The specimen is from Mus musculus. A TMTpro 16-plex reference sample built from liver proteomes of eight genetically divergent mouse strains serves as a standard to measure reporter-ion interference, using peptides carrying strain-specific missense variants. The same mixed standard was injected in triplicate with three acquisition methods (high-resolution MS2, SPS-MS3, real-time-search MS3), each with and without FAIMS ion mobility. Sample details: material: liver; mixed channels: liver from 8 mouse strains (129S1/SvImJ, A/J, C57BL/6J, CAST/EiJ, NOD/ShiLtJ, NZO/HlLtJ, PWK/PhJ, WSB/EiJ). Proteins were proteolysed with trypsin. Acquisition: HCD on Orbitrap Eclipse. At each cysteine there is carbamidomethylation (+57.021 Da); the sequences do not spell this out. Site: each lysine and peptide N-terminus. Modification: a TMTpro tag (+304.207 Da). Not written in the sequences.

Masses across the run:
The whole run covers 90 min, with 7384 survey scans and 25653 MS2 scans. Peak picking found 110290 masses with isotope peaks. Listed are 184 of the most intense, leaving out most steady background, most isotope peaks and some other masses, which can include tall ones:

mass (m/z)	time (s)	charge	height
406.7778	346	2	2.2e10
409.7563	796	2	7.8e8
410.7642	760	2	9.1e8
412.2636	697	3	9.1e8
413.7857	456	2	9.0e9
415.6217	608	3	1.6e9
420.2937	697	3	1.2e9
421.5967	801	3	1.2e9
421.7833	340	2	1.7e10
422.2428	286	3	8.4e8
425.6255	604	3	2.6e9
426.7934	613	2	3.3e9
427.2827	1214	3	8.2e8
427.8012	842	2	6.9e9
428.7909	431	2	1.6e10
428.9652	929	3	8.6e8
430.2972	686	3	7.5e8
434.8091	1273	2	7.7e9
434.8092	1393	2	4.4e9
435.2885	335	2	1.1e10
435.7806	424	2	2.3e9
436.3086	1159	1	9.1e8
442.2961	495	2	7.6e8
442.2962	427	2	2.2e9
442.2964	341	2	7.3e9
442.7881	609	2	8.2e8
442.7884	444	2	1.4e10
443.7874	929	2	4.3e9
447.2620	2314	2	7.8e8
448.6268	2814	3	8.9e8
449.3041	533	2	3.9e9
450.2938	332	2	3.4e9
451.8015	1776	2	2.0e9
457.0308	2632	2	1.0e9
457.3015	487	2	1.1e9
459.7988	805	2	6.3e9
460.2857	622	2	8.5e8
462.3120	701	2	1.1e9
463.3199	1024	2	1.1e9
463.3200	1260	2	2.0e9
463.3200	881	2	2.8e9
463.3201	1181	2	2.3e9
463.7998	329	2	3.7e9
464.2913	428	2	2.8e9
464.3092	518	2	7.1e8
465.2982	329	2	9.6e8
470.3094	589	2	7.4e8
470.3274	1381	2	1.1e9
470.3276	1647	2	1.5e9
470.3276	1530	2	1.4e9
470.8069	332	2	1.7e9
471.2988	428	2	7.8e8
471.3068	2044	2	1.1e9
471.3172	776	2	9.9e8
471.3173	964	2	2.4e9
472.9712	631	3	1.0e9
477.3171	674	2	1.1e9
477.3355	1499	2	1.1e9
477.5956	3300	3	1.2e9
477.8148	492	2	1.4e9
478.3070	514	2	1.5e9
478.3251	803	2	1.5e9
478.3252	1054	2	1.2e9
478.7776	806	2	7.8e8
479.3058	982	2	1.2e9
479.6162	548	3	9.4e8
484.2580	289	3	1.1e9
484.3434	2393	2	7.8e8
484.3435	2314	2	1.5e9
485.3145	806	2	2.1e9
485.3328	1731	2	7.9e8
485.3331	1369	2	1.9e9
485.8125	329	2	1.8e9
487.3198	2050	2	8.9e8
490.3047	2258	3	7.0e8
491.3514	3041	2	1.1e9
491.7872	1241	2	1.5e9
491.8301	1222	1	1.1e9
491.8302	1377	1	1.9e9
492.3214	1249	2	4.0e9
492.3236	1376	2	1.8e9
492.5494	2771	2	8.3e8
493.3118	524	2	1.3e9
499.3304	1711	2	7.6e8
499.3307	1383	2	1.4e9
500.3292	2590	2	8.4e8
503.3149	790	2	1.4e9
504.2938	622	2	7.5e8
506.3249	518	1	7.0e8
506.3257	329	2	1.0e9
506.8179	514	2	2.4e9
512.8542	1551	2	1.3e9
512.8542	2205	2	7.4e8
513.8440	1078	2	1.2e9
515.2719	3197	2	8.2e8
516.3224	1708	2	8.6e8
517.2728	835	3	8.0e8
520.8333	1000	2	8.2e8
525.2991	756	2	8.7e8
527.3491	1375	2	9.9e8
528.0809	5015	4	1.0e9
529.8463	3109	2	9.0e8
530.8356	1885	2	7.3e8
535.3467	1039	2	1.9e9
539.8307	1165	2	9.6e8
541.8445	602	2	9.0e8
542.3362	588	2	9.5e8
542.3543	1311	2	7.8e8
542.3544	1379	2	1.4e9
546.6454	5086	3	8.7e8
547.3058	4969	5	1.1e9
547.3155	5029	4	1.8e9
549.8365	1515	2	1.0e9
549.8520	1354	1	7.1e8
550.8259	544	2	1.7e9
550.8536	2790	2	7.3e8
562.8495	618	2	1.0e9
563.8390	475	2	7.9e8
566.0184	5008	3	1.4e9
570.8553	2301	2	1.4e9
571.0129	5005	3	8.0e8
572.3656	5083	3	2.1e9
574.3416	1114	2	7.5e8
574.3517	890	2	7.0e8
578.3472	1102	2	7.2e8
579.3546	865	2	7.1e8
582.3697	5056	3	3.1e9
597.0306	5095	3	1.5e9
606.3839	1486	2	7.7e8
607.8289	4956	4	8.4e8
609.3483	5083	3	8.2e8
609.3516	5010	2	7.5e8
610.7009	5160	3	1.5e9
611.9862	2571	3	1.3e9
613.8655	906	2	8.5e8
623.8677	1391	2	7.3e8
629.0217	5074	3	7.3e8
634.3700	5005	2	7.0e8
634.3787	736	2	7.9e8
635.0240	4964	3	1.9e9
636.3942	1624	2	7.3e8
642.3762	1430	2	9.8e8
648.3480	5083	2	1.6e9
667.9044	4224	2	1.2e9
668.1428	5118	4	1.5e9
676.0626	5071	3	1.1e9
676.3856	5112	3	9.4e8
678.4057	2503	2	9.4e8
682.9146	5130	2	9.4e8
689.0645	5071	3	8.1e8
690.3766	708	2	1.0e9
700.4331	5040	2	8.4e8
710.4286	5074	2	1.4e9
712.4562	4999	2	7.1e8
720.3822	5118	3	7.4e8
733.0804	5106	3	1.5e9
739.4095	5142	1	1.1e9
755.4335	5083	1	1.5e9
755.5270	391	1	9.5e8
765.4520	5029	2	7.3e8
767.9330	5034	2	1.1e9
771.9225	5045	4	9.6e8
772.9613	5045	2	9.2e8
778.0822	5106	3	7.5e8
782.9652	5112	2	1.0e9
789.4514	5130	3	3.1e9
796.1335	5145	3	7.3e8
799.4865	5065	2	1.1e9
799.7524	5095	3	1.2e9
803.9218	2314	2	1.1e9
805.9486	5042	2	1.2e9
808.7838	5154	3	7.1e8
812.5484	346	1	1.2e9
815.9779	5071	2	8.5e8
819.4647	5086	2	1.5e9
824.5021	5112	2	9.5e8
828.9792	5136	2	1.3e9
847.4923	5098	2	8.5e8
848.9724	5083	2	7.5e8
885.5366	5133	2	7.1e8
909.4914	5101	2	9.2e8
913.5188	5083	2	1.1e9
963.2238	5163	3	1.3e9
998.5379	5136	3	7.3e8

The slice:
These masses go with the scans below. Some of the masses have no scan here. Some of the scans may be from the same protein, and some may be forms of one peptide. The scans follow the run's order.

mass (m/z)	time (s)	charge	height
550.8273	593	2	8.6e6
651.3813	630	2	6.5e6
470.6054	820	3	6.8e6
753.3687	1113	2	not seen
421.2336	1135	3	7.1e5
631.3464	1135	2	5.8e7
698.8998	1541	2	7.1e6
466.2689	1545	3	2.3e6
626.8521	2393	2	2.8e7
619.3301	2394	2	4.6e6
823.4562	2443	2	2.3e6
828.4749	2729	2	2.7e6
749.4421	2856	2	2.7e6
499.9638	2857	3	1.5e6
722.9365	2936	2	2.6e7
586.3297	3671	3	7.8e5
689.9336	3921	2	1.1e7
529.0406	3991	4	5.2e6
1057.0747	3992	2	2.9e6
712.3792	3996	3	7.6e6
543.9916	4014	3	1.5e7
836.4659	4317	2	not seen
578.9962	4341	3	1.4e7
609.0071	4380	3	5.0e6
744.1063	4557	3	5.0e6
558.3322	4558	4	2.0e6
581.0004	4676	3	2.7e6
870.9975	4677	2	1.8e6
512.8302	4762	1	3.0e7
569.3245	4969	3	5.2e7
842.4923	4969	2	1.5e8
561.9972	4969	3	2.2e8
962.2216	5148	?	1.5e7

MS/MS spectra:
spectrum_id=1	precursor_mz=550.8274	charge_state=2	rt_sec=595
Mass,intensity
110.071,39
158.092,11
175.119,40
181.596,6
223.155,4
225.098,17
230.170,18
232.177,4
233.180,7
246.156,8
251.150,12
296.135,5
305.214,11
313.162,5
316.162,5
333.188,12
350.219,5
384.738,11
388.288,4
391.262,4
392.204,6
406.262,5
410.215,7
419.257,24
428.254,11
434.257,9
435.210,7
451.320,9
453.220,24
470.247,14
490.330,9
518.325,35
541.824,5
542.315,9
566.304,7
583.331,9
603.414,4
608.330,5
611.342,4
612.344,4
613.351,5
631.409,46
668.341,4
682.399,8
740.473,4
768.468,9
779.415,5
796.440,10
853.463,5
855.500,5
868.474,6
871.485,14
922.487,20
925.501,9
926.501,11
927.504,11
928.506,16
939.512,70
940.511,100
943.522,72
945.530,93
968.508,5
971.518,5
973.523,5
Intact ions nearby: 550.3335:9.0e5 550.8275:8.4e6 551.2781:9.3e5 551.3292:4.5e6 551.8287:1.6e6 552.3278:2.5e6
Ranked matches:
- NVLHSAR, 0.99
Source protein: Fumarate hydratase, mitochondrial (Fh, P97807)
Interpreted peaks: 631.409 b3; 175.119 y1; 110.071 imm(H); 518.325 b2; 453.220 y4-NH3; 419.257 b1; 470.247 y4; 333.188 y3; 305.214 tag ion; 158.092 y1-NH3; 428.254 b5^2; 384.738 b4^2; 490.330 a2; 583.331 y5; 768.468 b4; 542.315 parent-NH3^2; 246.156 y2; 682.399 y6; 566.304 y5-NH3; 316.162 y3-NH3; 350.219 internal-VLH; 296.135 internal-HSA; 855.500 b5; 541.824 parent-H2O^2; 740.473 a4; 603.414 a3; 391.262 a1

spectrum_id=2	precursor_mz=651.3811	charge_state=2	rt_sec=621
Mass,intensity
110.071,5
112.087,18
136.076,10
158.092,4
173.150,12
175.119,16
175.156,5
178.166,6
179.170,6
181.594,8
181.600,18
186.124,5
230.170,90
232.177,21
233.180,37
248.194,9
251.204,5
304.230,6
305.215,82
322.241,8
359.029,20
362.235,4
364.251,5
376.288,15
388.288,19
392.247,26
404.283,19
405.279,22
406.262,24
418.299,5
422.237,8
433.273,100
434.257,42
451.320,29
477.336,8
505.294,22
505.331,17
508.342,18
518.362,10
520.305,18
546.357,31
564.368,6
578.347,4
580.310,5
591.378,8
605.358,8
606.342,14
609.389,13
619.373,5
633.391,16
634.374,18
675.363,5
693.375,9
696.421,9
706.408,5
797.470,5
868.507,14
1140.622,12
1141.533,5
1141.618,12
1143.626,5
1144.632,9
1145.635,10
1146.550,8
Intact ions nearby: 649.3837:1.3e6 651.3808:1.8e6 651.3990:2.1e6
Ranked matches:
- EATSTGK, 0.99
Source protein: PAT complex subunit CCDC47 (Ccdc47, Q9D024)
Interpreted peaks: 305.215 tag ion; 434.257 b1; 451.320 y1; 406.262 a1; 505.294 b2; 508.342 y2; 606.342 b3; 868.507 y6; 609.389 y3; 696.421 y4; 693.375 b4; 591.378 y3-H2O; 797.470 y5; 675.363 b4-H2O; 578.347 a3

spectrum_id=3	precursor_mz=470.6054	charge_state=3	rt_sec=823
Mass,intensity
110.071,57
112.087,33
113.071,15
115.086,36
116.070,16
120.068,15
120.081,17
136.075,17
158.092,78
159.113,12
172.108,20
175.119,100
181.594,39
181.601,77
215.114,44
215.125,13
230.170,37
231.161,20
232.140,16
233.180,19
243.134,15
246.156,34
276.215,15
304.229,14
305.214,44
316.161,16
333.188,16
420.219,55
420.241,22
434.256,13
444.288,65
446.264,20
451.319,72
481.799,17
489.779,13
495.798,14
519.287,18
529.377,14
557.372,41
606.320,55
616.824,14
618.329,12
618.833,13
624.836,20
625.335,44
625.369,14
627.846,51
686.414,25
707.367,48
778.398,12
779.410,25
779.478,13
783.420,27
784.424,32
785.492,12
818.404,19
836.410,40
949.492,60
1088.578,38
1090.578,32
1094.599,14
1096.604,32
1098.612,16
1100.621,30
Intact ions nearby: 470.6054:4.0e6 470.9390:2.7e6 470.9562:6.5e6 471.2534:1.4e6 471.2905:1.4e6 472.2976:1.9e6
Ranked matches:
- RLETSVSTGR, 0.99
Source protein: Peroxisomal membrane protein 11A (Pex11a, Q9Z211)
Interpreted peaks: 175.119 y1; 158.092 y1-NH3; 949.492 y9; 420.219 y4; 606.320 y6; 707.367 y7; 305.214 tag ion; 215.114 y2-NH3; 557.372 b2-NH3; 836.410 y8; 112.087 imm(R-NH3); 686.414 b3-NH3; 446.264 b5^2; 231.161 b1^2; 818.404 y8-H2O; 519.287 y5; 232.140 y2; 316.161 y3-NH3; 333.188 y3; 495.798 b6^2

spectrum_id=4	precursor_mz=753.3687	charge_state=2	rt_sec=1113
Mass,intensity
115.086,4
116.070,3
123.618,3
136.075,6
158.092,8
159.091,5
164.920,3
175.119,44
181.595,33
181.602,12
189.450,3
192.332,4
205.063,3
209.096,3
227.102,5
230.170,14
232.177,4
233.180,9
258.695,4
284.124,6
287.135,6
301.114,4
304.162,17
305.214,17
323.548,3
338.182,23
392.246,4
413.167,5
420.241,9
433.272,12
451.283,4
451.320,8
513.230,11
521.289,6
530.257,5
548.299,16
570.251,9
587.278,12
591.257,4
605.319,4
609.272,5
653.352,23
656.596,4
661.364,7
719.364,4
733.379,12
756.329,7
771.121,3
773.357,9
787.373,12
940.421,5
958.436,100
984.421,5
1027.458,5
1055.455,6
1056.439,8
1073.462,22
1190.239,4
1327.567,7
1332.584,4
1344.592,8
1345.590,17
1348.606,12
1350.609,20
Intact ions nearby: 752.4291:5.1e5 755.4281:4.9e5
Ranked matches:
- QN[Deamidated]GQWGPEER, 0.99
Source protein: Galectin-9 (Lgals9, O08573)
Interpreted peaks: 958.436 y8; 175.119 y1; 1073.462 y9; 305.214 tag ion; 304.162 y2; 548.299 b2; 587.278 y5; 433.272 b1; 733.379 b4; 513.230 y4-NH3; 570.251 y5-NH3; 773.357 y6; 1056.439 y9-NH3; 158.092 y1-NH3; 756.329 y6-NH3; 284.124 internal-GPE; 287.135 y2-NH3; 1055.455 y9-H2O; 227.102 internal-PE; 530.257 y4; 159.091 imm(W); 413.167 internal-GPEE; 940.421 y8-H2O; 301.114 internal-N[Deamidated]GQ; 605.319 b3

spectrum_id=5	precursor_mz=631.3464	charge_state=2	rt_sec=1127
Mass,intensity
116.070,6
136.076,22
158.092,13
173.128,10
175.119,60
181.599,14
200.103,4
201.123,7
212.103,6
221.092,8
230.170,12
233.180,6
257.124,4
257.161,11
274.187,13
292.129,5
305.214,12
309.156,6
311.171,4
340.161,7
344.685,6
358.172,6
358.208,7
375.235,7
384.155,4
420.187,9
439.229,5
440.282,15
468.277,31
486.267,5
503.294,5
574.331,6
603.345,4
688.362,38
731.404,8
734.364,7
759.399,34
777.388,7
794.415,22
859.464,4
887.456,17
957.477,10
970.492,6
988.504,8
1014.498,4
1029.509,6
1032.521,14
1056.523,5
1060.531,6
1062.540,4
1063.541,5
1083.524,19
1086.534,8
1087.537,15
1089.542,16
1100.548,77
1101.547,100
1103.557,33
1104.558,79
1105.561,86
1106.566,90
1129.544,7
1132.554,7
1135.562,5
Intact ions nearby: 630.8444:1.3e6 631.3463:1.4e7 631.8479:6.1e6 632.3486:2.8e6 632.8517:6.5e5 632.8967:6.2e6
Ranked matches:
- YYGAQTVR, 0.99
Source protein: Fumarate hydratase, mitochondrial (Fh, P97807)
Interpreted peaks: 175.119 y1; 688.362 b3; 759.399 b4; 468.277 b1; 136.076 imm(Y); 794.415 y7; 887.456 b5; 440.282 a1; 158.092 y1-NH3; 274.187 y2; 305.214 tag ion; 257.161 y2-NH3; 420.187 internal-YGAQ; 731.404 a4; 988.504 b6; 777.388 y7-NH3; 358.208 y3-NH3; 375.235 y3; 970.492 b6-H2O; 358.172 internal-GAQT; 574.331 y5; 292.129 internal-YGA; 503.294 y4; 486.267 y4-NH3; 257.124 internal-GAQ; 859.464 a5; 603.345 a2

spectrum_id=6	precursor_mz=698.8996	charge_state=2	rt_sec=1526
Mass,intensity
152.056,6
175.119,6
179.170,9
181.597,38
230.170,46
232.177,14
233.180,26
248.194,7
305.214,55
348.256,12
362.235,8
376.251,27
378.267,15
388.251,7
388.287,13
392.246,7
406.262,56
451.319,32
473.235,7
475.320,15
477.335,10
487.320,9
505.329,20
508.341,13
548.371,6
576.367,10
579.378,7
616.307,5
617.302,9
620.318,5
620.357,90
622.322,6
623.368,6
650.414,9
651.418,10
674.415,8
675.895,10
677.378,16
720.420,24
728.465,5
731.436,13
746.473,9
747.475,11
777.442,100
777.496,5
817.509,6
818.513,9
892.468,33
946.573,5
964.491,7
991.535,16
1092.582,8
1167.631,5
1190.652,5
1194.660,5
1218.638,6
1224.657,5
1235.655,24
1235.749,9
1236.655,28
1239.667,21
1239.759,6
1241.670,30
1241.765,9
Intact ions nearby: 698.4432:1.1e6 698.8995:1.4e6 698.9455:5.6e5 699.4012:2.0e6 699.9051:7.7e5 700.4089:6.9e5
Ranked matches:
- TVDGPS[Formyl]GK, 0.90
Source protein: Glyceraldehyde-3-phosphate dehydrogenase (Gapdh, P16858)
Interpreted peaks: 777.442 y5; 620.357 b3; 406.262 b1; 305.214 tag ion; 892.468 y6; 451.319 y1; 720.420 y4; 505.329 b2; 677.378 b4; 991.535 y7; 378.267 a1; 508.341 y2; 477.335 a2; 487.320 b2-H2O; 623.368 y3

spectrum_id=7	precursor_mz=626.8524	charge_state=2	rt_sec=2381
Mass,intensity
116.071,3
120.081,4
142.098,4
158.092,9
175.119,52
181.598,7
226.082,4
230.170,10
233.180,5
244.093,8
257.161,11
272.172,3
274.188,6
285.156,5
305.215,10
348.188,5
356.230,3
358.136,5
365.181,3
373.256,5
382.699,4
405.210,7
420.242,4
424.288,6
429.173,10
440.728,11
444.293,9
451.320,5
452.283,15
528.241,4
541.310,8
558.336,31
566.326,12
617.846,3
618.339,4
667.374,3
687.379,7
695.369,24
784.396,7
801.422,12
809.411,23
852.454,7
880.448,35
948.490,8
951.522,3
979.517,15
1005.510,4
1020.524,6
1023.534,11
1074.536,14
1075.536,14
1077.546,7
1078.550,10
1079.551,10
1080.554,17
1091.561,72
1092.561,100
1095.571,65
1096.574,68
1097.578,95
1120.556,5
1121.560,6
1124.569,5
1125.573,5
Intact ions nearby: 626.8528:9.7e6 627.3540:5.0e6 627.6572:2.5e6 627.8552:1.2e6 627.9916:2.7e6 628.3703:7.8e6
Ranked matches:
- FNENAVVR, 0.99
Source protein: Galectin-9 (Lgals9, O08573)
Interpreted peaks: 175.119 y1; 880.448 b5; 558.336 y5; 695.369 b3; 809.411 b4; 979.517 b6; 452.283 b1; 566.326 b2; 801.422 y7; 257.161 y2-NH3; 429.173 internal-NENA; 305.215 tag ion; 444.293 y4; 158.092 y1-NH3; 541.310 y5-NH3; 784.396 y7-NH3; 852.454 a5; 687.379 y6; 274.188 y2; 424.288 a1; 373.256 y3; 358.136 internal-NEN; 285.156 internal-NAV; 618.339 parent-NH3^2; 120.081 imm(F); 667.374 a3; 356.230 y3-NH3; 617.846 parent-H2O^2; 951.522 a6

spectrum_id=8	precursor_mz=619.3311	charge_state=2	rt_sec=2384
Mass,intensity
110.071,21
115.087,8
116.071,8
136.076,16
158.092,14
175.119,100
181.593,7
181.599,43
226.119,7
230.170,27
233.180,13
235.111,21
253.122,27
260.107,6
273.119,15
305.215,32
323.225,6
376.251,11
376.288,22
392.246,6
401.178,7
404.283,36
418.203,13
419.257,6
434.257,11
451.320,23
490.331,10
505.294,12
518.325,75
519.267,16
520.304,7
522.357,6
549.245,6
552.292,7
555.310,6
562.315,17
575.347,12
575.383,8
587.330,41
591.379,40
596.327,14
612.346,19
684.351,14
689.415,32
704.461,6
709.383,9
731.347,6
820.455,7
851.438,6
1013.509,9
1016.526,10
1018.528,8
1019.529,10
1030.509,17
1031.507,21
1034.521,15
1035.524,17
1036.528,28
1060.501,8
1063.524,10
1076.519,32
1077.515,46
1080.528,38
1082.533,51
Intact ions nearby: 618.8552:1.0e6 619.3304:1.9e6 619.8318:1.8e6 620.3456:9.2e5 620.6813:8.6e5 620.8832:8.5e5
Ranked matches:
- T[Formyl]ALAMGADR, 0.90
Source protein: Electron transfer flavoprotein subunit beta (Etfb, Q9DCW4)
Interpreted peaks: 175.119 y1; 305.215 tag ion; 689.415 b4; 273.119 y2-NH3; 158.092 y1-NH3; 418.203 y4; 505.294 b2; 434.257 b1; 820.455 b5; 401.178 y4-NH3; 549.245 y5

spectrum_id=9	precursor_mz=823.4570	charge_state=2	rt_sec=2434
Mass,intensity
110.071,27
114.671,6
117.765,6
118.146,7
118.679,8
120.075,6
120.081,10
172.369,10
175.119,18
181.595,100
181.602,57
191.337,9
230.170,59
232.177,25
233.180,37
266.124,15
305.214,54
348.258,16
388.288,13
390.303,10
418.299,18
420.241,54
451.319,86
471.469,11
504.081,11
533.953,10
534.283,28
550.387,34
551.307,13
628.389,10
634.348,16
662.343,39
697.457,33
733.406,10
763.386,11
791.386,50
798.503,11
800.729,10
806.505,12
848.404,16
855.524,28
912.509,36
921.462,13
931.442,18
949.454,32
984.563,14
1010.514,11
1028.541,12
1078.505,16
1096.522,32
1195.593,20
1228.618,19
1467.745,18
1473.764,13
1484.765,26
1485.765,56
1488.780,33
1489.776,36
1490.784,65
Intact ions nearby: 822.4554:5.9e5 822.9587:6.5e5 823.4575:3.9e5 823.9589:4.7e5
Ranked matches:
- DNQEGTFVK, 0.99
Source protein: Bleomycin hydrolase (Blmh, Q8R016)
Interpreted peaks: 451.319 y1; 420.241 b1; 305.214 tag ion; 791.386 b4; 662.343 b3; 550.387 y2; 697.457 y3; 949.454 b6; 1096.522 b7; 534.283 b2; 855.524 y5; 1195.593 b8; 931.442 b6-H2O; 634.348 a3; 848.404 b5; 1078.505 b7-H2O; 984.563 y6; 921.462 a6; 763.386 a4; 798.503 y4; 120.081 imm(F)

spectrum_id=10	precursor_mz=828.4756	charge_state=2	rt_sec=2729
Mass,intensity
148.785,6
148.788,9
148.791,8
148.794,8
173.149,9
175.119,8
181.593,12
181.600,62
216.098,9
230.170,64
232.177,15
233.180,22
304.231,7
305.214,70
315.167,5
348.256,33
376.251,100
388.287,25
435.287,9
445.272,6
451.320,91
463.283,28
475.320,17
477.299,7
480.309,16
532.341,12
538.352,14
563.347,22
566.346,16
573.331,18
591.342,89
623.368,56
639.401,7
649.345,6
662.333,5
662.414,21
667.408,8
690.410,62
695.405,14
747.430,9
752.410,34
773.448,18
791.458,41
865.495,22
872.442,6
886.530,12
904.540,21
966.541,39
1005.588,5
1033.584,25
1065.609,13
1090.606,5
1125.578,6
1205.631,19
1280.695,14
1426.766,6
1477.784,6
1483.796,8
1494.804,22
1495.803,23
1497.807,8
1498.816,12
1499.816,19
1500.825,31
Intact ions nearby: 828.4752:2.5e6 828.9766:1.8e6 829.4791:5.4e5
Ranked matches:
- ASQVTLEGDK, 0.99
Source protein: Electron transfer flavoprotein subunit beta (Etfb, Q9DCW4)
Interpreted peaks: 376.251 b1; 451.320 y1; 591.342 b3; 305.214 tag ion; 690.410 b4; 623.368 y3; 791.458 b5; 966.541 y6; 752.410 y4; 348.256 a1; 463.283 b2; 1033.584 b7; 865.495 y5; 563.347 a3; 662.414 a4; 904.540 b6; 1205.631 b9; 773.448 b5-H2O; 573.331 b3-H2O; 566.346 y2; 1280.695 y9; 1065.609 y7; 886.530 b6-H2O; 435.287 a2; 216.098 internal-SQ; 445.272 b2-H2O; 1005.588 a7; 1090.606 b8; 315.167 internal-SQV

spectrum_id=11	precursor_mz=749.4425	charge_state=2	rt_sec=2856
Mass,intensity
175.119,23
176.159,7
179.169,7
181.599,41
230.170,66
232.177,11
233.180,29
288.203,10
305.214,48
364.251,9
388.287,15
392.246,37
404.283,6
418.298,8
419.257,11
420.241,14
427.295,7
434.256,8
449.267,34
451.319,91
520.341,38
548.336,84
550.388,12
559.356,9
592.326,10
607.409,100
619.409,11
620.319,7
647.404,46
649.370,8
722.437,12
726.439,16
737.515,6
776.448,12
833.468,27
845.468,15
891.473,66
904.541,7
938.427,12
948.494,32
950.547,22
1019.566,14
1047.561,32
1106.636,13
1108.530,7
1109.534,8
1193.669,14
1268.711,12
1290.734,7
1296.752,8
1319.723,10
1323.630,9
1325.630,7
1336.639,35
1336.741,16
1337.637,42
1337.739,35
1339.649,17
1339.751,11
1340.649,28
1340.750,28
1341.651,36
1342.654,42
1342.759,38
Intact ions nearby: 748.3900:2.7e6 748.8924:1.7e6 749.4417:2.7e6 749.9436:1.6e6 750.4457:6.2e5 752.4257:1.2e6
Ranked matches:
- SGVVT[Formyl]DGVK, 0.90
Source protein: Electron transfer flavoprotein subunit beta (Etfb, Q9DCW4)
Interpreted peaks: 607.409 y3; 451.319 y1; 548.336 b3; 891.473 b6; 305.214 tag ion; 647.404 b4; 520.341 a3; 392.246 b1; 449.267 b2; 948.494 b7; 1047.561 b8; 833.468 y5-H2O; 950.547 y6; 1019.566 a8; 1106.636 y8; 722.437 y4; 550.388 y2; 776.448 b5; 619.409 a4; 364.251 a1

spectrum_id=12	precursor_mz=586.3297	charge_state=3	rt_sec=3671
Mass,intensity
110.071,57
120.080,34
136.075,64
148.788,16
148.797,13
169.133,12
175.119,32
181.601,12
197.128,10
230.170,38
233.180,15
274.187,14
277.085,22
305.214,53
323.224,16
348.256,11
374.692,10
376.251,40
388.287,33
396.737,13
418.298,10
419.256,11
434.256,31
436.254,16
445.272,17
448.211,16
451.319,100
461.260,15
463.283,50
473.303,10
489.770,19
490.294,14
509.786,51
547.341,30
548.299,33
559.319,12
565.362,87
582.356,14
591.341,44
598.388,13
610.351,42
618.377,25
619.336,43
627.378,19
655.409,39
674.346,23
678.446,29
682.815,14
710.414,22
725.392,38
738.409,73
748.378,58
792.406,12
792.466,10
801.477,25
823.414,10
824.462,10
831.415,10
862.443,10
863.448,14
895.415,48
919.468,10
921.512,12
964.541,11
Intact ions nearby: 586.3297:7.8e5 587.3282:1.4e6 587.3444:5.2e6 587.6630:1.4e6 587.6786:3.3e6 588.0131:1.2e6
Ranked matches:
- NEAEM[Oxidation]LAINK, 0.99
Source protein: Pyrethroid hydrolase Ces2e (Ces2e, Q8BK48)
Interpreted peaks: 451.319 y1; 565.362 y2; 748.378 b4; 305.214 tag ion; 895.415 b5; 591.341 a3; 619.336 b3; 548.299 b2; 678.446 y3; 419.256 b1; 831.415 b5-CH4SO
Probable co-eluting peptide: ASFQPPVCNK, charge 3, m/z 586.00; its peaks: 463.283 b2; 610.351 b3; 725.392 y3; 738.409 b4; 824.462 y4; 921.512 y5

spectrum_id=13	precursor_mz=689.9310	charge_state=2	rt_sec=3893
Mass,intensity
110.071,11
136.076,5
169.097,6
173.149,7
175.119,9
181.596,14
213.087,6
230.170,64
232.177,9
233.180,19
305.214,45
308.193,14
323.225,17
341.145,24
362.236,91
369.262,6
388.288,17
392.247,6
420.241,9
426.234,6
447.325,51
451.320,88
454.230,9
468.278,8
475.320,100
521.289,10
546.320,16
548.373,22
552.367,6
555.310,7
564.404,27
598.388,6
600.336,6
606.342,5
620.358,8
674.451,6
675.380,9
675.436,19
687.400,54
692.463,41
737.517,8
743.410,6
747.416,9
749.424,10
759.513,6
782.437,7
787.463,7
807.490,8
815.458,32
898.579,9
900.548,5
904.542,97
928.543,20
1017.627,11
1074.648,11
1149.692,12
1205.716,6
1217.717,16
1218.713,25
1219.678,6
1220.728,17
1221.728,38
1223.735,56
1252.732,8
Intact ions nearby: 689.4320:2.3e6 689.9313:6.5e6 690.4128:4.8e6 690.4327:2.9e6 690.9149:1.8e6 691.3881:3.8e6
Ranked matches:
- GLPDQLK, 0.99
Source protein: Glutathione S-transferase Mu 6 (Gstm6, O35660)
Interpreted peaks: 475.320 b2; 904.542 y5; 362.236 b1; 451.320 y1; 687.400 b4; 447.325 a2; 305.214 tag ion; 692.463 y3; 815.458 b5; 564.404 y2; 341.145 internal-PDQ; 928.543 b6; 675.436 y3-NH3; 1017.627 y6; 454.230 internal-LPDQ; 807.490 y4; 787.463 a5; 674.451 y3-H2O; 213.087 internal-PD; 900.548 a6

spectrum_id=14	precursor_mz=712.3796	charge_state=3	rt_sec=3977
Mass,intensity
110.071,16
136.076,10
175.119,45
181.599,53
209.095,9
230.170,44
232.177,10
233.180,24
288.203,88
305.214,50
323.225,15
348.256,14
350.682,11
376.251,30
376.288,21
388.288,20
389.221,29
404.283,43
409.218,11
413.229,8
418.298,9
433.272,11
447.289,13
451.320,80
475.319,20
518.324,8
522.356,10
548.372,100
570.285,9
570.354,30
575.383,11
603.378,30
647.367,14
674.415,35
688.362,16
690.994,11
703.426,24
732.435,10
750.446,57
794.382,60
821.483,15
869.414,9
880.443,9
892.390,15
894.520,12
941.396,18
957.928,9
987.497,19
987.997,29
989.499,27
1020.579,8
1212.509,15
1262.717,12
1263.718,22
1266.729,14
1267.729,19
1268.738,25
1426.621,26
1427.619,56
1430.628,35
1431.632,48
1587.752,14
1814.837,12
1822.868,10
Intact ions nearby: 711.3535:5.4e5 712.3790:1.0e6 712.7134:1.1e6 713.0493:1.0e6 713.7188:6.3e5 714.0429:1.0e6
Ranked matches:
- AAAEVNQEYGLDPK plus a sodium ion in place of a proton (+21.982 Da), site not determined, 0.40
Source protein: Fumarate hydratase, mitochondrial (Fh, P97807), if the peptide is right
Interpreted peaks: 548.372 y2; 451.320 y1; 305.214 tag ion; 376.251 b1; 1587.752 b12; 348.256 a1; 647.367 b4; 447.289 b2; 136.076 imm(Y); 880.443 y13^2; 518.324 b3

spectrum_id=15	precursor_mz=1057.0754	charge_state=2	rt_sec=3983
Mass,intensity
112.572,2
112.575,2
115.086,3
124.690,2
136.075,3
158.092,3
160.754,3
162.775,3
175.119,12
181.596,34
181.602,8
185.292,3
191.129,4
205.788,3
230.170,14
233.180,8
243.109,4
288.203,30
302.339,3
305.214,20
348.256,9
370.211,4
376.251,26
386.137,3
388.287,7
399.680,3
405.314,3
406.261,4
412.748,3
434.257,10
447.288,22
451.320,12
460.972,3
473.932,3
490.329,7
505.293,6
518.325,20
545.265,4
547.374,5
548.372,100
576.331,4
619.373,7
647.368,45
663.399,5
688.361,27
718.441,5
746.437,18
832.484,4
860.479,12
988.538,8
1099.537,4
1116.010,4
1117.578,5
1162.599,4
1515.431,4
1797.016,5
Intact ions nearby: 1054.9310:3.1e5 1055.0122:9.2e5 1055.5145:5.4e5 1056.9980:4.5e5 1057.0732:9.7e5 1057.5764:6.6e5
Ranked matches:
- AAAEVNQEYGLDPK, 0.99
Source protein: Fumarate hydratase, mitochondrial (Fh, P97807)
Interpreted peaks: 548.372 y2; 647.368 b4; 376.251 b1; 447.288 b2; 518.325 b3; 305.214 tag ion; 746.437 b5; 860.479 b6; 451.320 y1; 348.256 a1; 988.538 b7; 619.373 a4; 490.329 a3; 1117.578 b8; 663.399 y3; 718.441 a5; 832.484 a6; 243.109 internal-NQ; 136.075 imm(Y)

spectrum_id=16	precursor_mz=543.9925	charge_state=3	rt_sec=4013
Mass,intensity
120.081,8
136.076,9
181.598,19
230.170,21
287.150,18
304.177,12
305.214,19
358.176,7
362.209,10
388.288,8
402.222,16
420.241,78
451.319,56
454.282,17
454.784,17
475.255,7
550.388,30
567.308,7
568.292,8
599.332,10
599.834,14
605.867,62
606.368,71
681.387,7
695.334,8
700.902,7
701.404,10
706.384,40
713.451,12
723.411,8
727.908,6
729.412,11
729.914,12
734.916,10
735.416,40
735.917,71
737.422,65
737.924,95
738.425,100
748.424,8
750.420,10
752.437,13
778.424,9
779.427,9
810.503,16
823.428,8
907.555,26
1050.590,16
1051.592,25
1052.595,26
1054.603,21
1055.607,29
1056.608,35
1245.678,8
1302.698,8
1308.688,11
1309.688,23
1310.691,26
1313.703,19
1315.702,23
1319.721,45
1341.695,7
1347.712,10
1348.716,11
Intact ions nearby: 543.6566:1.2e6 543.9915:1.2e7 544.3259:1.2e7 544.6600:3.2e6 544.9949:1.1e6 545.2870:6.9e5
Ranked matches:
- DFRPPYVK, 0.99
Source protein: Pyrethroid hydrolase Ces2e (Ces2e, Q8BK48)
Interpreted peaks: 420.241 b1; 606.368 y7^2 13C; 605.867 y7^2; 451.319 y1; 706.384 b3-NH3; 550.388 y2; 907.555 y5; 305.214 tag ion; 454.784 y5^2 13C; 454.282 y5^2; 402.222 b4-NH3^2; 810.503 y4; 713.451 y3; 362.209 b3^2; 136.076 imm(Y); 723.411 b3; 120.081 imm(F); 358.176 internal-PPY; 567.308 b2

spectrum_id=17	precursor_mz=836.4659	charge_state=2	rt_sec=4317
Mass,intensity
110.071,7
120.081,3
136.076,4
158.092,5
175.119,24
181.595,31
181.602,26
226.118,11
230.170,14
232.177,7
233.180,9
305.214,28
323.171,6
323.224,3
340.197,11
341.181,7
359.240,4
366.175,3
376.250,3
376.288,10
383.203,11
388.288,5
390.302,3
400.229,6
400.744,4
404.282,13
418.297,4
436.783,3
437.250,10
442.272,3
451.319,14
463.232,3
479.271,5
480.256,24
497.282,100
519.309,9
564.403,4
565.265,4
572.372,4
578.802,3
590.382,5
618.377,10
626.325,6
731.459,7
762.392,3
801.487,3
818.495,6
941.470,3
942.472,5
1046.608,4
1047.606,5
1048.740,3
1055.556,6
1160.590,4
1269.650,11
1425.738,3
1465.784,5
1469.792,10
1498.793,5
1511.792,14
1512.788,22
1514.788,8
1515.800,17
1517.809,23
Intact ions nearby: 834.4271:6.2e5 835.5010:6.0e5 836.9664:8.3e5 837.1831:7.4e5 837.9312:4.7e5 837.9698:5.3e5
Ranked matches:
- VS[Formyl]VISVEEPPQR, 0.90
Source protein: Electron transfer flavoprotein subunit beta (Etfb, Q9DCW4)
Interpreted peaks: 497.282 y4; 305.214 tag ion; 480.256 y4-NH3; 175.119 y1; 404.282 b1; 383.203 y3-NH3; 376.288 a1; 618.377 b3; 519.309 b2; 731.459 b4; 323.171 internal-PPQ; 818.495 b5; 626.325 y5; 400.229 y3; 590.382 a3; 479.271 y4-H2O; 1047.606 b7 13C; 158.092 y1-NH3; 1046.608 b7; 941.470 y8

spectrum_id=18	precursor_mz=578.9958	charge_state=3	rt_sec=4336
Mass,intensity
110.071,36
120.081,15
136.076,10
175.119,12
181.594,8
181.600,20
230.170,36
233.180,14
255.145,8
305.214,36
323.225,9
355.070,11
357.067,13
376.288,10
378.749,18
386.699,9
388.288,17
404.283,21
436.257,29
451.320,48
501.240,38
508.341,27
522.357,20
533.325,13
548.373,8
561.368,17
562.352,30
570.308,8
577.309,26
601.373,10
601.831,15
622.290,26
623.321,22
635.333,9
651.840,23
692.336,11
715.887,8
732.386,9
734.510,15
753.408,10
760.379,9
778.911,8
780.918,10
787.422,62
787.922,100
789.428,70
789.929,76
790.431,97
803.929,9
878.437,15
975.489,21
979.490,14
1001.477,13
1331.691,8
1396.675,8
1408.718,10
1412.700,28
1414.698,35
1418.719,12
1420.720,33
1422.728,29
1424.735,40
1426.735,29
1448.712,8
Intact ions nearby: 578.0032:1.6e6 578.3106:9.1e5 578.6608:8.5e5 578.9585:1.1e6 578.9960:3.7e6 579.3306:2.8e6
Ranked matches:
- VETTEDLVAK, carrying a sodium ion in place of a proton (+21.982 Da) at an undetermined site, 0.40
Source protein: Electron transfer flavoprotein subunit beta (Etfb, Q9DCW4), if the peptide is right
Interpreted peaks: 451.320 y1; 305.214 tag ion; 404.283 b1; 522.357 y2; 734.510 y4; 601.831 y8^2; 533.325 b2; 1001.477 b6; 376.288 a1; 1331.691 y9

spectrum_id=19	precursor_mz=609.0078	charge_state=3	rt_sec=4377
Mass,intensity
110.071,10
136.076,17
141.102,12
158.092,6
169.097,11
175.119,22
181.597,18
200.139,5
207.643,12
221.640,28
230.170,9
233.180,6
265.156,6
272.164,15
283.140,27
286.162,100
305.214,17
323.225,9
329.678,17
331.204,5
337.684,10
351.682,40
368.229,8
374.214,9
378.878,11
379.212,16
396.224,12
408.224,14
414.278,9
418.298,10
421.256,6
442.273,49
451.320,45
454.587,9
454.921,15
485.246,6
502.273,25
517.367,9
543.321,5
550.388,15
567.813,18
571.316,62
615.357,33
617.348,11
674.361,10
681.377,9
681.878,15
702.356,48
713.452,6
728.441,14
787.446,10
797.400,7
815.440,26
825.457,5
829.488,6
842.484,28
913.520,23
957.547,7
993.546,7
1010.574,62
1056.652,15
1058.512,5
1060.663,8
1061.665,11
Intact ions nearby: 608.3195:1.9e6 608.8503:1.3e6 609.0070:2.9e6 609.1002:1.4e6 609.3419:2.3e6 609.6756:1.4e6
Ranked matches:
- HEMLPANLIQAQR, 0.99
Source protein: 6-phosphogluconate dehydrogenase, decarboxylating (Pgd, Q9DCD0)
Interpreted peaks: 286.162 b2^2; 1010.574 y9; 571.316 b2; 442.273 b1; 702.356 b3; 351.682 b3^2; 615.357 y5; 842.484 y7; 221.640 b1^2; 283.140 internal-PAN; 815.440 b4; 502.273 y4; 913.520 y8; 175.119 y1; 305.214 tag ion; 728.441 y6; 408.224 b4^2; 396.224 internal-LPAN; 141.102 internal-PA-CO; 169.097 internal-PA; 110.071 imm(H); 674.361 a3; 787.446 a4; 414.278 a1; 374.214 y3; 993.546 y9-NH3; 485.246 y4-NH3; 158.092 y1-NH3; 825.457 y7-NH3; 543.321 a2

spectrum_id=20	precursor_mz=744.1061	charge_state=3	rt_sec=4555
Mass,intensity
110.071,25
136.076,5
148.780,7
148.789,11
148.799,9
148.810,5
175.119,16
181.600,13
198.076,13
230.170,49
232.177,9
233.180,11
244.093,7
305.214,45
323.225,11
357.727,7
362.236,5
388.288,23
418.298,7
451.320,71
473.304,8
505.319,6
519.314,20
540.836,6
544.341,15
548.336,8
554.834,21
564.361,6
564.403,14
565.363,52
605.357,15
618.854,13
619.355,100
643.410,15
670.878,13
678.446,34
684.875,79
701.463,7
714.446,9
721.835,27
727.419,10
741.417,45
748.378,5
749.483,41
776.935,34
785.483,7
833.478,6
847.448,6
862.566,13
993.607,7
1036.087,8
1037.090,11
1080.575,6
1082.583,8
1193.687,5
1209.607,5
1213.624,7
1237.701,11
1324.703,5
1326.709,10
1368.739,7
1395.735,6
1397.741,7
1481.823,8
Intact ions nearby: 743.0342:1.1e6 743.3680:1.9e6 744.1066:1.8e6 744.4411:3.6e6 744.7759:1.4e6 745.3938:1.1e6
Relative to scan 12, the neutral mass is about 473.33 Da heavier. Shared peaks include scan 12's y1, y2 and y3. Moved by the same mass: that scan's b5 to 1368.739 (b7 here).
Ranked matches:
- GKNEAEMLAINK, 0.99
Source protein: Pyrethroid hydrolase Ces2e (Ces2e, Q8BK48)
Interpreted peaks: 619.355 b6^2; 684.875 b7^2; 451.320 y1; 565.363 y2; 305.214 tag ion; 741.417 b8^2; 749.483 y4; 678.446 y3; 776.935 b9^2; 554.834 b5^2; 519.314 b4^2; 862.566 y5; 1237.701 b6; 1481.823 b8; 548.336 y2-NH3; 993.607 y6; 1368.739 b7; 244.093 internal-NE; 833.478 b10^2; 362.236 b1; 1193.687 y8

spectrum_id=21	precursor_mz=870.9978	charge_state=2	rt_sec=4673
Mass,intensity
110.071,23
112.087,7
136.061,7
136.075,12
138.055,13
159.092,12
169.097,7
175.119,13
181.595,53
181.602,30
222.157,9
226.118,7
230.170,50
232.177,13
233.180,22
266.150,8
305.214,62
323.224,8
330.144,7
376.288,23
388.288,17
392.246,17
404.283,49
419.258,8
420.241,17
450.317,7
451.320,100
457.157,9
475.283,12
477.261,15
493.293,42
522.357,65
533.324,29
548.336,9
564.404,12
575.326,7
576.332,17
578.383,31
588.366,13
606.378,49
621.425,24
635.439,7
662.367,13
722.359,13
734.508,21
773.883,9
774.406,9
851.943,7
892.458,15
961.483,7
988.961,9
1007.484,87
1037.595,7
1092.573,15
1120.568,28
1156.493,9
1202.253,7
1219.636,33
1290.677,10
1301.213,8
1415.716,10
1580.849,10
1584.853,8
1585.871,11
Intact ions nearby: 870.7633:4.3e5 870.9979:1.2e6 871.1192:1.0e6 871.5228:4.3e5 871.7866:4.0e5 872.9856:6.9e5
Ranked matches:
- VET[Formyl]TEDLVAK, 0.90
Source protein: Electron transfer flavoprotein subunit beta (Etfb, Q9DCW4)
Interpreted peaks: 451.320 y1; 1007.484 b6; 522.357 y2; 305.214 tag ion; 404.283 b1; 1219.636 b8; 533.324 b2; 1120.568 b7; 621.425 y3; 376.288 a1; 734.508 y4; 1092.573 a7; 892.458 b5; 662.367 b3; 1290.677 b9

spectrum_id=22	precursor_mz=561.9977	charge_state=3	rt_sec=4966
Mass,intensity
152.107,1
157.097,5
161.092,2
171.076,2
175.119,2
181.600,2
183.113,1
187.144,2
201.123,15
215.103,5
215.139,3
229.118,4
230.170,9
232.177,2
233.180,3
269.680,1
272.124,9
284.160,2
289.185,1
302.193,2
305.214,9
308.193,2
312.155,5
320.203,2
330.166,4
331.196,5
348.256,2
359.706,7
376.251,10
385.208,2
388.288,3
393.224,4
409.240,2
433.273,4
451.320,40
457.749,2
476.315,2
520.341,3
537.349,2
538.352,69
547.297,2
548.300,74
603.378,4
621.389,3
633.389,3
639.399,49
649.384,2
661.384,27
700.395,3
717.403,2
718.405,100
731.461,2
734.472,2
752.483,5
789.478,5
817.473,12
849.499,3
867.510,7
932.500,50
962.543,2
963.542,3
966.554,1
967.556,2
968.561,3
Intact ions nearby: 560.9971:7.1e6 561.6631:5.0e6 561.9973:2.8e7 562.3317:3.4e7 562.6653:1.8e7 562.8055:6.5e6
Ranked matches:
- AGDLGVDLTSK, 0.99
Source protein: Electron transfer flavoprotein subunit beta (Etfb, Q9DCW4)
Interpreted peaks: 718.405 b5; 548.300 b3; 538.352 y2; 932.500 b7; 639.399 y3; 451.320 y1; 661.384 b4; 201.123 internal-DL-CO; 817.473 b6; 376.251 b1; 272.124 internal-GVD; 305.214 tag ion; 867.510 y5; 157.097 internal-GV; 789.478 a6; 215.103 internal-VD; 312.155 internal-DLT-H2O; 752.483 y4; 433.273 b2; 330.166 internal-DLT; 229.118 internal-DL; 633.389 a4; 215.139 internal-LT; 849.499 y5-H2O; 621.389 y3-H2O; 700.395 b5-H2O; 520.341 y2-H2O; 385.208 internal-DLGV; 187.144 internal-LT-CO; 734.472 y4-H2O; 348.256 a1; 320.203 y3^2; 269.680 y2^2

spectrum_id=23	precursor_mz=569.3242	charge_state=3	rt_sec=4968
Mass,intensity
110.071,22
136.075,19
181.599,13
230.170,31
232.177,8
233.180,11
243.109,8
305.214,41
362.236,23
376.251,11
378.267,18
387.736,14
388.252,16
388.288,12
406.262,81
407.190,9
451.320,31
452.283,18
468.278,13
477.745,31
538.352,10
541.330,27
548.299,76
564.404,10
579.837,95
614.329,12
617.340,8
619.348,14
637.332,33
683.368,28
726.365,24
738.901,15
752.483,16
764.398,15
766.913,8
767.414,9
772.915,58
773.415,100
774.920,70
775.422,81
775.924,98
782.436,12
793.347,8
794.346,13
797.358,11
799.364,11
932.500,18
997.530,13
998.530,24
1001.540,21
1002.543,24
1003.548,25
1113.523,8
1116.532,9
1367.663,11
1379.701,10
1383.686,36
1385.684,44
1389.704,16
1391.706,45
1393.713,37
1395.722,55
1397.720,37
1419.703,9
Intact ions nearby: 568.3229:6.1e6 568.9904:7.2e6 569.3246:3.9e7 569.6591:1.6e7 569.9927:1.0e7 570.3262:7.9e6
Ranked matches:
- AGDLGVDLTSK and a sodium ion in place of a proton (+21.982 Da), position not fixed by the fragments, 0.40
Source protein: Electron transfer flavoprotein subunit beta (Etfb, Q9DCW4), if the peptide is right
Interpreted peaks: 579.837 y8^2; 548.299 b3; 305.214 tag ion; 451.320 y1; 752.483 y4; 376.251 b1; 538.352 y2

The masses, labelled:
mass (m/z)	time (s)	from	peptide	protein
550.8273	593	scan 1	NVLHSAR	Fh
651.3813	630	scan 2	EATSTGK	Ccdc47
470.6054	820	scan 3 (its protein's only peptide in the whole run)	RLETSVSTGR	Pex11a (rests on one peptide)
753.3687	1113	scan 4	QN[Deamidated]GQWGPEER	Lgals9
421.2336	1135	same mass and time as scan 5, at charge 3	YYGAQTVR	Fh
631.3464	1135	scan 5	YYGAQTVR	Fh
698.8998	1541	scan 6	TVDGPS[Formyl]GK	Gapdh
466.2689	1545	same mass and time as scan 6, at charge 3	TVDGPS[Formyl]GK	Gapdh
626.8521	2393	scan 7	FNENAVVR	Lgals9
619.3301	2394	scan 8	T[Formyl]ALAMGADR	Etfb
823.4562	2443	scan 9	DNQEGTFVK	Blmh
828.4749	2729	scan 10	ASQVTLEGDK	Etfb
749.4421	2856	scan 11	SGVVT[Formyl]DGVK	Etfb
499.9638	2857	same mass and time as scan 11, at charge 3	SGVVT[Formyl]DGVK	Etfb
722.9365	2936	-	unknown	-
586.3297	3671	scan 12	NEAEM[Oxidation]LAINK	Ces2e
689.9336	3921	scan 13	GLPDQLK	Gstm6
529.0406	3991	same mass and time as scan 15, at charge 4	AAAEVNQEYGLDPK	Fh
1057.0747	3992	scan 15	AAAEVNQEYGLDPK	Fh
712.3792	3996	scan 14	AAAEVNQEYGLDPK and a sodium ion in place of a proton (+21.982 Da), position not fixed by the fragments (only a guess)	Fh, if the peptide is right
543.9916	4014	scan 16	DFRPPYVK	Ces2e
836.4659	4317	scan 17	VS[Formyl]VISVEEPPQR	Etfb
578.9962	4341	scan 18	VETTEDLVAK with a sodium ion in place of a proton (+21.982 Da) (unlocalised) (only a guess)	Etfb, if the peptide is right
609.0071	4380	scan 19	HEMLPANLIQAQR	Pgd
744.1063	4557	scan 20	GKNEAEMLAINK	Ces2e
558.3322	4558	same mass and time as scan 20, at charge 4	GKNEAEMLAINK	Ces2e
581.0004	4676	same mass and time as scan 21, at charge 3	VET[Formyl]TEDLVAK	Etfb
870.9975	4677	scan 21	VET[Formyl]TEDLVAK	Etfb
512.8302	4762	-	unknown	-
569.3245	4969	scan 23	AGDLGVDLTSK, carrying a sodium ion in place of a proton (+21.982 Da) at an undetermined site (only a guess)	Etfb, if the peptide is right
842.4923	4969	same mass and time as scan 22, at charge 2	AGDLGVDLTSK	Etfb
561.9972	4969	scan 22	AGDLGVDLTSK	Etfb
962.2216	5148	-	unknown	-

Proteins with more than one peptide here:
- Scans 1, 5 and 15: 3 peptides of Fumarate hydratase, mitochondrial (Fh, P97807). These scans cover residues 64-71, 99-112 and 412-418 of its 507 residues. Scan 14 may belong here too.
- Scans 4 and 7: 2 peptides of Galectin-9 (Lgals9, O08573). These scans cover residues 77-86 and 270-277 of its 353 residues.
- Scans 8, 10, 11, 17, 21 and 22: 6 peptides of Electron transfer flavoprotein subunit beta (Etfb, Q9DCW4). These scans cover residues 27-35, 77-85, 150-159, 211-233 and 239-248 of its 255 residues. Scans 18 and 23 may belong here too.
- Scans 12, 16 and 20: 3 peptides of Pyrethroid hydrolase Ces2e (Ces2e, Q8BK48). These scans cover residues 294-305 and 447-454 of its 559 residues.